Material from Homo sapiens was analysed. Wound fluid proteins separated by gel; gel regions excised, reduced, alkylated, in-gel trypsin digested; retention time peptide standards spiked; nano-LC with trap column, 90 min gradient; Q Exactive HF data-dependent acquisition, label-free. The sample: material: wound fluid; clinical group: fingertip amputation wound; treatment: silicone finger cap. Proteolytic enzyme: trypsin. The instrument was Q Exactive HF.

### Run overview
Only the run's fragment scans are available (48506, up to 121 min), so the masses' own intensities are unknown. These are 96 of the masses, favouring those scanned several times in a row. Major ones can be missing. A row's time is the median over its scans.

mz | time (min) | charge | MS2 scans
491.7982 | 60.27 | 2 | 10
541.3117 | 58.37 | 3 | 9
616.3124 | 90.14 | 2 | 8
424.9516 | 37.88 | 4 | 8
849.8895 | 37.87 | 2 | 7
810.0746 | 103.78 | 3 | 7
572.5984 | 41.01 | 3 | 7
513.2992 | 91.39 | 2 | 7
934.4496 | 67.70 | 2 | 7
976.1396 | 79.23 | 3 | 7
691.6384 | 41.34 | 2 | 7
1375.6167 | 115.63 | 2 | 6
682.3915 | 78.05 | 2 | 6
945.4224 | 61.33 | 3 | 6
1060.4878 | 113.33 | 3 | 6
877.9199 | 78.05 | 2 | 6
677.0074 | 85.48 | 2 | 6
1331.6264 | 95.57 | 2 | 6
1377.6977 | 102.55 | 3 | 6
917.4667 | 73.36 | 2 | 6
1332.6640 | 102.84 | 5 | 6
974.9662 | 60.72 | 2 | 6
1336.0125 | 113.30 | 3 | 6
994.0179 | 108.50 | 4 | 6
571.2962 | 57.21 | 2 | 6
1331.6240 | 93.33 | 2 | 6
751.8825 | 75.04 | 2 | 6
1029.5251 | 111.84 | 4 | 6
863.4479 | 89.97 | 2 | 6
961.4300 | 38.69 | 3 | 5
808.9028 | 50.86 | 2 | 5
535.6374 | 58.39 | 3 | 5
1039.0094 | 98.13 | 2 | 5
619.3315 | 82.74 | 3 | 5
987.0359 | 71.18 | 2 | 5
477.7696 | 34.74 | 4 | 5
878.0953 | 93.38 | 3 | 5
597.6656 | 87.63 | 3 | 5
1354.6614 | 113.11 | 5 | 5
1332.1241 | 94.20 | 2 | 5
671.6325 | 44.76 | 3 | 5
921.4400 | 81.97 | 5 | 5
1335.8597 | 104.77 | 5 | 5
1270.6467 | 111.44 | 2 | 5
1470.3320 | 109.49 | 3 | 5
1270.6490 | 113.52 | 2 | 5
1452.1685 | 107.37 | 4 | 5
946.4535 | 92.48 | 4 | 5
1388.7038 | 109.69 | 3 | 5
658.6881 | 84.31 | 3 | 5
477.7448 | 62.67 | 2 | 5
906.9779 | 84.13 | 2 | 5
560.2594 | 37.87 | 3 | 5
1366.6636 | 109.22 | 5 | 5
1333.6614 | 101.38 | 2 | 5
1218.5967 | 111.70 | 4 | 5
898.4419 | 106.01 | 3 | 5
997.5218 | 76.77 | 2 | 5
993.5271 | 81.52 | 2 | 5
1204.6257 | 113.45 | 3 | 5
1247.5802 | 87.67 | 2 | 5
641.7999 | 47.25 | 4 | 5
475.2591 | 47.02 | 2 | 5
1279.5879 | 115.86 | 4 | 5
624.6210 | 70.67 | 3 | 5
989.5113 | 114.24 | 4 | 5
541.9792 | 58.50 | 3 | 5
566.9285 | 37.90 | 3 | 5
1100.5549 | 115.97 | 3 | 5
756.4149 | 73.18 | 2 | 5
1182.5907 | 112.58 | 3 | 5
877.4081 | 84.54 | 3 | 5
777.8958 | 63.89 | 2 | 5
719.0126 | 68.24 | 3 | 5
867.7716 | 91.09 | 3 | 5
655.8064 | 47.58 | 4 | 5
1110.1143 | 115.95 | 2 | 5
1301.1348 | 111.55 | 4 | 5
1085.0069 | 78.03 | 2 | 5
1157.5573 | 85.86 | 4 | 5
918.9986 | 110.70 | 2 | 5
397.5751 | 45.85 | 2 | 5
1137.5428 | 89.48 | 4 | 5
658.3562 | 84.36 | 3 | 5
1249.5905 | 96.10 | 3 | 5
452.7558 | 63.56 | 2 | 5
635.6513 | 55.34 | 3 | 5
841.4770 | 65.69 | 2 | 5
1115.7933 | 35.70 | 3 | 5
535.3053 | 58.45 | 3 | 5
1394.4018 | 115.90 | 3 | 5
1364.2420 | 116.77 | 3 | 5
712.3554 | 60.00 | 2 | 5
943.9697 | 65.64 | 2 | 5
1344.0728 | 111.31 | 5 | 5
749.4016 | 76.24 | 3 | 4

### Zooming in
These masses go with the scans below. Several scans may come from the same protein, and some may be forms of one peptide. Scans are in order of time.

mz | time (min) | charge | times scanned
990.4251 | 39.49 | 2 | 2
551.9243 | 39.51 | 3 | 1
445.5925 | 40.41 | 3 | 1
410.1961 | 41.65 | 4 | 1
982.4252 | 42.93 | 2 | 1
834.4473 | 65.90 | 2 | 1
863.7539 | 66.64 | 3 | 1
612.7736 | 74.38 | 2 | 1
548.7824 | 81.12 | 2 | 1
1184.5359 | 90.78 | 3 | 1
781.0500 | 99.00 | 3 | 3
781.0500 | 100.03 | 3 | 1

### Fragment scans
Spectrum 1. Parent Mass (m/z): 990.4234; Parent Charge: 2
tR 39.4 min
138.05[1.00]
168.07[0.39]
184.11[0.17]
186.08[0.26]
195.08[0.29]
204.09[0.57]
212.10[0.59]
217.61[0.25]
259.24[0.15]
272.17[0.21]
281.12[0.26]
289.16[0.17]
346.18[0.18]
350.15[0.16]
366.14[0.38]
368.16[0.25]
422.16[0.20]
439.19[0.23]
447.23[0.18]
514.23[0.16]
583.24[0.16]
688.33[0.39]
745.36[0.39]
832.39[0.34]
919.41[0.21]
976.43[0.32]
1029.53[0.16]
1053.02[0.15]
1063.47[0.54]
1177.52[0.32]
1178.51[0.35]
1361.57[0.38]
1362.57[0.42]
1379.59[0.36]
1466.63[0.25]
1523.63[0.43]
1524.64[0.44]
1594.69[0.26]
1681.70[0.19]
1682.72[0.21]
Peptide matches: {"NPSSAGSW(ox)NSGSSGPGSTGNR": "90%"}
Protein: Fibrinogen alpha chain (FGA, P02671)
Peak labels:
138.05[1.00] = unknown
168.07[0.39] = unknown
184.11[0.17] = a2
186.08[0.26] = unknown
195.08[0.29] = b2-NH3
204.09[0.57] = unknown
212.10[0.59] = b2
217.61[0.25] = unknown
259.24[0.15] = unknown
272.17[0.21] = unknown
281.12[0.26] = b3-H2O
289.16[0.17] = y2
346.18[0.18] = y3
350.15[0.16] = unknown
366.14[0.38] = unknown
368.16[0.25] = b4-H2O
422.16[0.20] = unknown
439.19[0.23] = b5-H2O
447.23[0.18] = y4
514.23[0.16] = b6
583.24[0.16] = b7-H2O
688.33[0.39] = y7
745.36[0.39] = y8
832.39[0.34] = y9
919.41[0.21] = y10
976.43[0.32] = y11
1029.53[0.16] = unknown
1053.02[0.15] = unknown
1063.47[0.54] = y12
1177.52[0.32] = y13
1178.51[0.35] = y13 13C
1361.57[0.38] = y14-H2O
1362.57[0.42] = y14-NH3
1379.59[0.36] = y14
1466.63[0.25] = y15
1523.63[0.43] = y16
1524.64[0.44] = y16 13C
1594.69[0.26] = y17
1681.70[0.19] = y18
1682.72[0.21] = y18 13C

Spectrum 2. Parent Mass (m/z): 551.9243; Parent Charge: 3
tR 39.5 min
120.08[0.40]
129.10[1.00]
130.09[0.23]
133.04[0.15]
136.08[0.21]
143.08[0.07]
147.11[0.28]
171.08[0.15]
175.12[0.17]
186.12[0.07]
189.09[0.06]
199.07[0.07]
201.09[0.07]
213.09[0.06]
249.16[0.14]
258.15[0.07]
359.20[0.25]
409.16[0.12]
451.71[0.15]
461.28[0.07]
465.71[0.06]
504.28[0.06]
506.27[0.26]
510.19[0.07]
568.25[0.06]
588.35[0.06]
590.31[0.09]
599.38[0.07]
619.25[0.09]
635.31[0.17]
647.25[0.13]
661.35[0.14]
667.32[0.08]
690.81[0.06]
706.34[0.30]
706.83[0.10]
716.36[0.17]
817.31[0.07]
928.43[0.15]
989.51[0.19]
Peptide matches: {"ESSSHHP(ox)GIAEFPSR": "40%"}
Protein: Fibrinogen alpha chain (FGA, P02671), if the peptide is right
Peak labels:
120.08[0.40] = imm. F
129.10[1.00] = unknown
130.09[0.23] = unknown
133.04[0.15] = unknown
136.08[0.21] = unknown
143.08[0.07] = unknown
147.11[0.28] = unknown
171.08[0.15] = unknown
175.12[0.17] = y1
186.12[0.07] = unknown
189.09[0.06] = a2
199.07[0.07] = b2-H2O
201.09[0.07] = unknown
213.09[0.06] = unknown
249.16[0.14] = unknown
258.15[0.07] = unknown
359.20[0.25] = y3
409.16[0.12] = b8-H2O²⁺
451.71[0.15] = unknown
461.28[0.07] = unknown
465.71[0.06] = b9-H2O²⁺
504.28[0.06] = unknown
506.27[0.26] = y4
510.19[0.07] = unknown
568.25[0.06] = unknown
588.35[0.06] = unknown
590.31[0.09] = unknown
599.38[0.07] = unknown
619.25[0.09] = unknown
635.31[0.17] = y5
647.25[0.13] = b6-H2O
661.35[0.14] = unknown
667.32[0.08] = y12-NH3²⁺
690.81[0.06] = unknown
706.34[0.30] = y6
706.83[0.10] = unknown
716.36[0.17] = unknown
817.31[0.07] = b8-H2O
928.43[0.15] = unknown
989.51[0.19] = y9

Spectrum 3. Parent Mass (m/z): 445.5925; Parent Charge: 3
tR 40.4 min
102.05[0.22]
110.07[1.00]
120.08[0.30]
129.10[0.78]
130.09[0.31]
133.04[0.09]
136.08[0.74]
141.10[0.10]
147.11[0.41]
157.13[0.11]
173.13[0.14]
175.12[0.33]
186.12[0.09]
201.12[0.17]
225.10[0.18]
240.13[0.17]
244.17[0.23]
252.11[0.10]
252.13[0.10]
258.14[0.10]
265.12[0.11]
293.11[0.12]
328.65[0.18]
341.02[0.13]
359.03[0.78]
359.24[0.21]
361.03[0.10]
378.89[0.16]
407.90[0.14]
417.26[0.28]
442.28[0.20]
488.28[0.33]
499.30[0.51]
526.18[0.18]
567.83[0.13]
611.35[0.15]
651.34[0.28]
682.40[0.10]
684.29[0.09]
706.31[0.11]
Peptide matches: {"LSHNAIASLRPR": "90%"}
Protein: Insulin-like growth factor-binding protein complex acid labile subunit (IGFALS, P35858)
Peak labels:
102.05[0.22] = unknown
110.07[1.00] = imm. H
120.08[0.30] = unknown
129.10[0.78] = unknown
130.09[0.31] = unknown
133.04[0.09] = unknown
136.08[0.74] = unknown
141.10[0.10] = unknown
147.11[0.41] = unknown
157.13[0.11] = unknown
173.13[0.14] = a2
175.12[0.33] = y1
186.12[0.09] = unknown
201.12[0.17] = b2
225.10[0.18] = unknown
240.13[0.17] = unknown
244.17[0.23] = unknown
252.11[0.10] = unknown
252.13[0.10] = unknown
258.14[0.10] = unknown
265.12[0.11] = unknown
293.11[0.12] = unknown
328.65[0.18] = unknown
341.02[0.13] = unknown
359.03[0.78] = unknown
359.24[0.21] = unknown
361.03[0.10] = unknown
378.89[0.16] = y10³⁺
407.90[0.14] = y11³⁺
417.26[0.28] = unknown
442.28[0.20] = y8²⁺
488.28[0.33] = unknown
499.30[0.51] = y9²⁺
526.18[0.18] = unknown
567.83[0.13] = y10²⁺
611.35[0.15] = unknown
651.34[0.28] = unknown
682.40[0.10] = y6-NH3
684.29[0.09] = unknown
706.31[0.11] = unknown

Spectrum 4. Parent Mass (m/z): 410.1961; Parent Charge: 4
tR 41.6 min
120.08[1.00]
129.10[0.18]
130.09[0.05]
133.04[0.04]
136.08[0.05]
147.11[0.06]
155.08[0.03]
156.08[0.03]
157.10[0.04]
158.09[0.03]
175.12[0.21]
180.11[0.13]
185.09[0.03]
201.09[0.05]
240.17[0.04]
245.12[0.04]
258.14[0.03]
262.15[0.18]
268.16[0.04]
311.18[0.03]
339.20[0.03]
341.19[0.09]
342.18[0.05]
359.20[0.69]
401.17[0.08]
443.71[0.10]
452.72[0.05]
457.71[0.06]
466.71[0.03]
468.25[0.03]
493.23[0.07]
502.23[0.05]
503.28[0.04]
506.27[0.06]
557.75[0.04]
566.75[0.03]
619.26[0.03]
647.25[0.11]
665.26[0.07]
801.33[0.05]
Peptide matches: {"ESSSHHPGIAEFPSR": "99%"}
Protein: Fibrinogen alpha chain (FGA, P02671)
Peak labels:
120.08[1.00] = imm. F
129.10[0.18] = unknown
130.09[0.05] = unknown
133.04[0.04] = unknown
136.08[0.05] = unknown
147.11[0.06] = unknown
155.08[0.03] = PG internal
156.08[0.03] = unknown
157.10[0.04] = PS-CO internal
158.09[0.03] = y1-NH3
175.12[0.21] = y1
180.11[0.13] = y3²⁺
185.09[0.03] = PS internal
201.09[0.05] = AE internal
240.17[0.04] = unknown
245.12[0.04] = y2-NH3
258.14[0.03] = unknown
262.15[0.18] = y2
268.16[0.04] = PGI internal
311.18[0.03] = unknown
339.20[0.03] = PGIA internal
341.19[0.09] = y3-H2O
342.18[0.05] = y3-NH3
359.20[0.69] = y3
401.17[0.08] = b8-H2O²⁺
443.71[0.10] = unknown
452.72[0.05] = unknown
457.71[0.06] = b9-H2O²⁺
466.71[0.03] = b9²⁺
468.25[0.03] = PGIAE internal
493.23[0.07] = b10-H2O²⁺
502.23[0.05] = b10²⁺
503.28[0.04] = unknown
506.27[0.06] = y4
557.75[0.04] = b11-H2O²⁺
566.75[0.03] = b11²⁺
619.26[0.03] = unknown
647.25[0.11] = b6-H2O
665.26[0.07] = b6
801.33[0.05] = b8-H2O

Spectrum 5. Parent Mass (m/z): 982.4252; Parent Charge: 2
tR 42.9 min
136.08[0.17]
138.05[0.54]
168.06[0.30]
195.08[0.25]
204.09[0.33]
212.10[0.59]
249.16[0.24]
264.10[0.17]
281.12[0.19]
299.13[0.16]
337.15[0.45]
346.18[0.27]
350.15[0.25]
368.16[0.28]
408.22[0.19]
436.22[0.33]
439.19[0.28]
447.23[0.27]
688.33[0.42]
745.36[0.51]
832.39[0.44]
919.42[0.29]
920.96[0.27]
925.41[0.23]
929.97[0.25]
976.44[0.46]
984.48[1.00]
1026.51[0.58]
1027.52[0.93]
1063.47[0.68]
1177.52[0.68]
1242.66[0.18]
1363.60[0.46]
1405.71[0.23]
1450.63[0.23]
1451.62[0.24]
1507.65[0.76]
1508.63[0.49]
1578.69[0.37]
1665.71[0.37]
Compared with scan 1, the neutral mass is about 16.00 Da lighter. The peaks in common include that scan's y4, y7, y8, y9, y10, y11, y12 and y13. Shifted by that mass: that scan's y14 to 1363.60, y15 to 1450.63, y16 to 1507.65, y17 to 1578.69, y18 to 1665.71.
Peptide matches: {"NPSSAGSWNSGSSGPGSTGNR": "99%"}
Protein: Fibrinogen alpha chain (FGA, P02671)
Peak labels:
136.08[0.17] = unknown
138.05[0.54] = unknown
168.06[0.30] = unknown
195.08[0.25] = b2-NH3
204.09[0.33] = unknown
212.10[0.59] = b2
249.16[0.24] = unknown
264.10[0.17] = unknown
281.12[0.19] = b3-H2O
299.13[0.16] = b3
337.15[0.45] = unknown
346.18[0.27] = y3
350.15[0.25] = unknown
368.16[0.28] = b4-H2O
408.22[0.19] = unknown
436.22[0.33] = unknown
439.19[0.28] = b5-H2O
447.23[0.27] = y4
688.33[0.42] = y7
745.36[0.51] = y8
832.39[0.44] = y9
919.42[0.29] = y10
920.96[0.27] = unknown
925.41[0.23] = y20²⁺
929.97[0.25] = unknown
976.44[0.46] = y11
984.48[1.00] = unknown
1026.51[0.58] = unknown
1027.52[0.93] = unknown
1063.47[0.68] = y12
1177.52[0.68] = y13
1242.66[0.18] = unknown
1363.60[0.46] = y14
1405.71[0.23] = unknown
1450.63[0.23] = y15
1451.62[0.24] = unknown
1507.65[0.76] = y16
1508.63[0.49] = unknown
1578.69[0.37] = y17
1665.71[0.37] = y18

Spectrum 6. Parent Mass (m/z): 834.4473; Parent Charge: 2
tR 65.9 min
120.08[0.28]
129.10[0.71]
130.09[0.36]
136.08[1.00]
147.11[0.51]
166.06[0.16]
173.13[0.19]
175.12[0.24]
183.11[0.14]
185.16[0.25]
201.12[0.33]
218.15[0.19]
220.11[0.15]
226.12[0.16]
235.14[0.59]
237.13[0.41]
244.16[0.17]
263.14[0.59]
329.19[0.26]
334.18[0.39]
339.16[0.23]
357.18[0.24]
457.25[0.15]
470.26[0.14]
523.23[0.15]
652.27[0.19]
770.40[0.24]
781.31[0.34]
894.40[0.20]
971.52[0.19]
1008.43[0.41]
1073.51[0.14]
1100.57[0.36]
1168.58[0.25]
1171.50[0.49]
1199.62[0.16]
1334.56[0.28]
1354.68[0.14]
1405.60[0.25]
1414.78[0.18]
Peptide matches: {"VTISVDTSKN(deam)QFSLK": "55%", "VTISVDTSKNQ(deam)FSLK": "10%"}
The fragments leave the site open.
Protein: Immunoglobulin heavy variable 4-34 (IGHV4-34, P06331) (or a close relative), if the peptide is right
Peak labels for the first candidate:
120.08[0.28] = imm. F
129.10[0.71] = y1-H2O
130.09[0.36] = y1-NH3
136.08[1.00] = unknown
147.11[0.51] = y1
166.06[0.16] = unknown
173.13[0.19] = a2
175.12[0.24] = unknown
183.11[0.14] = b2-H2O
185.16[0.25] = unknown
201.12[0.33] = b2
218.15[0.19] = unknown
220.11[0.15] = unknown
226.12[0.16] = unknown
235.14[0.59] = unknown
237.13[0.41] = unknown
244.16[0.17] = unknown
263.14[0.59] = unknown
329.19[0.26] = unknown
334.18[0.39] = unknown
339.16[0.23] = unknown
357.18[0.24] = unknown
457.25[0.15] = b9-H2O²⁺
470.26[0.14] = unknown
523.23[0.15] = unknown
652.27[0.19] = unknown
770.40[0.24] = unknown
781.31[0.34] = unknown
894.40[0.20] = unknown
971.52[0.19] = unknown
1008.43[0.41] = unknown
1073.51[0.14] = unknown
1100.57[0.36] = unknown
1168.58[0.25] = y10
1171.50[0.49] = unknown
1199.62[0.16] = unknown
1334.56[0.28] = unknown
1354.68[0.14] = y12
1405.60[0.25] = unknown
1414.78[0.18] = unknown

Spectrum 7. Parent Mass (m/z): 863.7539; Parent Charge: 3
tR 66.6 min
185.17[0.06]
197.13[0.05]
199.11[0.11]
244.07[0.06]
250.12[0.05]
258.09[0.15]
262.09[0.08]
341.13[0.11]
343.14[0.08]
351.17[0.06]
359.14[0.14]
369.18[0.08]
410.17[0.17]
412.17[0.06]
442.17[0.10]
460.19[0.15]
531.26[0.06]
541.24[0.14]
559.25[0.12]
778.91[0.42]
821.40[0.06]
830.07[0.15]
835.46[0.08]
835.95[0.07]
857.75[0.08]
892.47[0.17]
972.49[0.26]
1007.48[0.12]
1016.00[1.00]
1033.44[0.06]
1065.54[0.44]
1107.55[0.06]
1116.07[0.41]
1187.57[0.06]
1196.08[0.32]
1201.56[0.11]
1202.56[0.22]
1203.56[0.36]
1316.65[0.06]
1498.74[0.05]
Peptide matches: {"(fo)-GLC(cam)TGC(cam)SRLDRTEIITFTAMMK": "40%"}
Protein: E3 ubiquitin-protein ligase UBR4 (UBR4, Q5T4S7), if the peptide is right
Peak labels:
185.17[0.06] = unknown
197.13[0.05] = unknown
199.11[0.11] = b2
244.07[0.06] = unknown
250.12[0.05] = unknown
258.09[0.15] = unknown
262.09[0.08] = unknown
341.13[0.11] = b3-H2O
343.14[0.08] = unknown
351.17[0.06] = unknown
359.14[0.14] = b3
369.18[0.08] = unknown
410.17[0.17] = unknown
412.17[0.06] = unknown
442.17[0.10] = b4-H2O
460.19[0.15] = b4
531.26[0.06] = unknown
541.24[0.14] = unknown
559.25[0.12] = unknown
778.91[0.42] = y13²⁺
821.40[0.06] = unknown
830.07[0.15] = unknown
835.46[0.08] = unknown
835.95[0.07] = unknown
857.75[0.08] = p-H2O³⁺
892.47[0.17] = unknown
972.49[0.26] = unknown
1007.48[0.12] = unknown
1016.00[1.00] = unknown
1033.44[0.06] = b9
1065.54[0.44] = y18²⁺
1107.55[0.06] = y19-NH3²⁺
1116.07[0.41] = y19²⁺
1187.57[0.06] = y20-NH3²⁺
1196.08[0.32] = y20²⁺
1201.56[0.11] = unknown
1202.56[0.22] = unknown
1203.56[0.36] = unknown
1316.65[0.06] = unknown
1498.74[0.05] = unknown

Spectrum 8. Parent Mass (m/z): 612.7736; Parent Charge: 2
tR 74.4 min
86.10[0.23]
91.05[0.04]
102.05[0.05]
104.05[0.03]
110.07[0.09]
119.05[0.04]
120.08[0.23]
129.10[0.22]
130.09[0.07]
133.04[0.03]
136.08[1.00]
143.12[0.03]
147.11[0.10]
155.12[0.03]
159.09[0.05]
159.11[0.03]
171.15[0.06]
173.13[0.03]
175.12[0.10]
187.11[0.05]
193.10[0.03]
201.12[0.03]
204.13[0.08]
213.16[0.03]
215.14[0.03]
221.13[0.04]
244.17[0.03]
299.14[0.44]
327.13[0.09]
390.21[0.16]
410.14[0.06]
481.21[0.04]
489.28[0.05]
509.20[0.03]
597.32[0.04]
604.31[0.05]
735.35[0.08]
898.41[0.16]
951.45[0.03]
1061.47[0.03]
Peptide matches: {"YYYMDVWGK": "99%"}
Protein: Immunoglobulin mu heavy chain (P0DOX6)
Peak labels:
86.10[0.23] = unknown
91.05[0.04] = unknown
102.05[0.05] = unknown
104.05[0.03] = imm. M
110.07[0.09] = unknown
119.05[0.04] = unknown
120.08[0.23] = unknown
129.10[0.22] = y1-H2O
130.09[0.07] = y1-NH3
133.04[0.03] = unknown
136.08[1.00] = imm. Y
143.12[0.03] = unknown
147.11[0.10] = y1
155.12[0.03] = unknown
159.09[0.05] = imm. W
159.11[0.03] = unknown
171.15[0.06] = unknown
173.13[0.03] = unknown
175.12[0.10] = unknown
187.11[0.05] = y2-NH3
193.10[0.03] = unknown
201.12[0.03] = unknown
204.13[0.08] = y2
213.16[0.03] = unknown
215.14[0.03] = unknown
221.13[0.04] = unknown
244.17[0.03] = unknown
299.14[0.44] = a2
327.13[0.09] = b2
390.21[0.16] = y3
410.14[0.06] = YMD internal
481.21[0.04] = unknown
489.28[0.05] = y4
509.20[0.03] = YMDV internal
597.32[0.04] = unknown
604.31[0.05] = y5
735.35[0.08] = y6
898.41[0.16] = y7
951.45[0.03] = unknown
1061.47[0.03] = y8

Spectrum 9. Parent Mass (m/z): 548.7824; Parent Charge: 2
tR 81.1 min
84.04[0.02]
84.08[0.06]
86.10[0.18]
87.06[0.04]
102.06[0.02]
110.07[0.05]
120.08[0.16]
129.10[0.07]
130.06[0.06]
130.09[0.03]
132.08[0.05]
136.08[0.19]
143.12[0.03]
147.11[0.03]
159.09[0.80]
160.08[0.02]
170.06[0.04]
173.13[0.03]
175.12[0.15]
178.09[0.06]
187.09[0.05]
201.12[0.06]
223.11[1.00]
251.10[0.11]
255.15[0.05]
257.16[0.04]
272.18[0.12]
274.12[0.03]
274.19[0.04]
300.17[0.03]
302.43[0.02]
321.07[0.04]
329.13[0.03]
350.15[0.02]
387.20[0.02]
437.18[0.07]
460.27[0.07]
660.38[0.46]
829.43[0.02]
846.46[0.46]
Peptide matches: {"SYWISWVR": "95%"}
Protein: Immunoglobulin heavy variable 5-10-1 (IGHV5-10-1, A0A0J9YXX1)
Peak labels:
84.04[0.02] = unknown
84.08[0.06] = unknown
86.10[0.18] = imm. L/I
87.06[0.04] = unknown
102.06[0.02] = unknown
110.07[0.05] = unknown
120.08[0.16] = unknown
129.10[0.07] = unknown
130.06[0.06] = unknown
130.09[0.03] = unknown
132.08[0.05] = unknown
136.08[0.19] = imm. Y
143.12[0.03] = unknown
147.11[0.03] = unknown
159.09[0.80] = imm. W
160.08[0.02] = unknown
170.06[0.04] = unknown
173.13[0.03] = IS-CO internal
175.12[0.15] = y1
178.09[0.06] = unknown
187.09[0.05] = unknown
201.12[0.06] = IS internal
223.11[1.00] = a2
251.10[0.11] = b2
255.15[0.05] = unknown
257.16[0.04] = y2-NH3
272.18[0.12] = WI-CO internal
274.12[0.03] = SW internal
274.19[0.04] = y2
300.17[0.03] = WI internal
302.43[0.02] = unknown
321.07[0.04] = unknown
329.13[0.03] = unknown
350.15[0.02] = YW internal
387.20[0.02] = WIS internal
437.18[0.07] = b3
460.27[0.07] = y3
660.38[0.46] = y5
829.43[0.02] = y6-NH3
846.46[0.46] = y6

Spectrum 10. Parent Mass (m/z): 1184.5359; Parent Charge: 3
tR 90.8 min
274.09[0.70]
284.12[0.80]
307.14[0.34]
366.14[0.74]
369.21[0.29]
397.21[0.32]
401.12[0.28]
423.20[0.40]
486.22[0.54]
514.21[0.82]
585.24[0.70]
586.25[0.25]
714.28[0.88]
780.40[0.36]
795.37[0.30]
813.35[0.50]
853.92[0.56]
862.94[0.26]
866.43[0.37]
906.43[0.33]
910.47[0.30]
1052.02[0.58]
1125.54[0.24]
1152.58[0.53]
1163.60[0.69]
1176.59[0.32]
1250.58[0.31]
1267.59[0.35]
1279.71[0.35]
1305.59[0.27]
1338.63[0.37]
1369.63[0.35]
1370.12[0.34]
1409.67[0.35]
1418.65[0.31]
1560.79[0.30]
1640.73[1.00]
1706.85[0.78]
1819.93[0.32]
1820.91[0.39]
Peptide matches: unidentified

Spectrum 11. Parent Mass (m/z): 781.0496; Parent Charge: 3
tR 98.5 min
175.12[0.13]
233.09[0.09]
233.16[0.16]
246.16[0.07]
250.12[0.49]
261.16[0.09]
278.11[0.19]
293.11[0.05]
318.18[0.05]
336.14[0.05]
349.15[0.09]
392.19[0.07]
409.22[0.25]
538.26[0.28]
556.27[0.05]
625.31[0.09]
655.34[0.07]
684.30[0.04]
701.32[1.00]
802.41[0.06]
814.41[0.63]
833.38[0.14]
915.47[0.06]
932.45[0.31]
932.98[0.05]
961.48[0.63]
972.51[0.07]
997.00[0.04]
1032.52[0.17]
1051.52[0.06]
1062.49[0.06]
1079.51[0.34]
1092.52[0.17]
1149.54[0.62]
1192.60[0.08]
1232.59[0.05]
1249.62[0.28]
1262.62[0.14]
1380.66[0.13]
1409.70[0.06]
Peptide matches: {"TTSGGLSTTISSVGGTGTTGQSPER with an M+2 precursor": "50%"}
Protein: Mucin-19 (MUC19, Q7Z5P9), if the peptide is right
Peak labels:
175.12[0.13] = y1
233.09[0.09] = unknown
233.16[0.16] = unknown
246.16[0.07] = unknown
250.12[0.49] = unknown
261.16[0.09] = unknown
278.11[0.19] = unknown
293.11[0.05] = unknown
318.18[0.05] = unknown
336.14[0.05] = unknown
349.15[0.09] = unknown
392.19[0.07] = unknown
409.22[0.25] = unknown
538.26[0.28] = unknown
556.27[0.05] = unknown
625.31[0.09] = unknown
655.34[0.07] = unknown
684.30[0.04] = unknown
701.32[1.00] = unknown
802.41[0.06] = unknown
814.41[0.63] = unknown
833.38[0.14] = unknown
915.47[0.06] = unknown
932.45[0.31] = y9
932.98[0.05] = unknown
961.48[0.63] = unknown
972.51[0.07] = unknown
997.00[0.04] = y21²⁺
1032.52[0.17] = unknown
1051.52[0.06] = unknown
1062.49[0.06] = unknown
1079.51[0.34] = unknown
1092.52[0.17] = unknown
1149.54[0.62] = unknown
1192.60[0.08] = b13
1232.59[0.05] = unknown
1249.62[0.28] = b14
1262.62[0.14] = unknown
1380.66[0.13] = unknown
1409.70[0.06] = unknown

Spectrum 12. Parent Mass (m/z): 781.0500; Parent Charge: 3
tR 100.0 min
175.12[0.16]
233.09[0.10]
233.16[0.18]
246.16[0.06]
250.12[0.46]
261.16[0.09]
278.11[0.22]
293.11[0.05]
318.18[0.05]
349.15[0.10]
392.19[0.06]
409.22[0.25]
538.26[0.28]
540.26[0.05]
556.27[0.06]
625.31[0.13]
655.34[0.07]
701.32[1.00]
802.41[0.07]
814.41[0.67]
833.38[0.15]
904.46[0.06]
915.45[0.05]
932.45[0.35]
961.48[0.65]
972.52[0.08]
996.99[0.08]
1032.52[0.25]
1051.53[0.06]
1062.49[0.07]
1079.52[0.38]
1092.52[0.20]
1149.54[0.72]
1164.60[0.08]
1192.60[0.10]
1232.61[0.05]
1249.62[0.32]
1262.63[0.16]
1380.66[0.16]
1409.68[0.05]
Peptide matches: {"TTSGGLSTTISSVGGTGTTGQSPER with an M+2 precursor": "55%"}
Protein: Mucin-19 (MUC19, Q7Z5P9), if the peptide is right
Peak labels:
175.12[0.16] = y1
233.09[0.10] = unknown
233.16[0.18] = unknown
246.16[0.06] = unknown
250.12[0.46] = unknown
261.16[0.09] = unknown
278.11[0.22] = unknown
293.11[0.05] = unknown
318.18[0.05] = unknown
349.15[0.10] = unknown
392.19[0.06] = unknown
409.22[0.25] = unknown
538.26[0.28] = unknown
540.26[0.05] = unknown
556.27[0.06] = unknown
625.31[0.13] = unknown
655.34[0.07] = unknown
701.32[1.00] = unknown
802.41[0.07] = unknown
814.41[0.67] = unknown
833.38[0.15] = unknown
904.46[0.06] = unknown
915.45[0.05] = unknown
932.45[0.35] = y9
961.48[0.65] = unknown
972.52[0.08] = unknown
996.99[0.08] = y21²⁺
1032.52[0.25] = unknown
1051.53[0.06] = unknown
1062.49[0.07] = unknown
1079.52[0.38] = unknown
1092.52[0.20] = unknown
1149.54[0.72] = unknown
1164.60[0.08] = a13
1192.60[0.10] = b13
1232.61[0.05] = unknown
1249.62[0.32] = b14
1262.63[0.16] = unknown
1380.66[0.16] = unknown
1409.68[0.05] = unknown

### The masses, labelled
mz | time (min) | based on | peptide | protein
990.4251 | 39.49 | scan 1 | NPSSAGSW(ox)NSGSSGPGSTGNR | FGA
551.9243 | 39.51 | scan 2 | ESSSHHP(ox)GIAEFPSR (only a guess) | FGA, if the peptide is right
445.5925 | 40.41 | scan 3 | LSHNAIASLRPR | IGFALS
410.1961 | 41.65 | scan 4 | ESSSHHPGIAEFPSR | FGA
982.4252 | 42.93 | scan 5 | NPSSAGSWNSGSSGPGSTGNR | FGA
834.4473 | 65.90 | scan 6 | VTISVDTSKN(deam)QFSLK (uncertain) | IGHV4-34 (or a close relative), if the peptide is right
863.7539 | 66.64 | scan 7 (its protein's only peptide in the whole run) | (fo)-GLC(cam)TGC(cam)SRLDRTEIITFTAMMK (only a guess) | UBR4, if the peptide is right (rests on one peptide)
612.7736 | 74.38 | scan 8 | YYYMDVWGK | Immunoglobulin mu heavy chain (P0DOX6)
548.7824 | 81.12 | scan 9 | SYWISWVR | IGHV5-10-1
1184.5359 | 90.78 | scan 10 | unassigned | -
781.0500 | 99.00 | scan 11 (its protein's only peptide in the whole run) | TTSGGLSTTISSVGGTGTTGQSPER with an M+2 precursor (uncertain) | MUC19, if the peptide is right (rests on one peptide)
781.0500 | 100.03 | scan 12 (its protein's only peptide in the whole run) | TTSGGLSTTISSVGGTGTTGQSPER with an M+2 precursor (uncertain) | MUC19, if the peptide is right (rests on one peptide)

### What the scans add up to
- Scans 1, 4 and 5: 2 peptides of Fibrinogen alpha chain (FGA, P02671). These scans cover residues 288-308 and 559-573 of its 866 residues. Scan 2 may belong here too.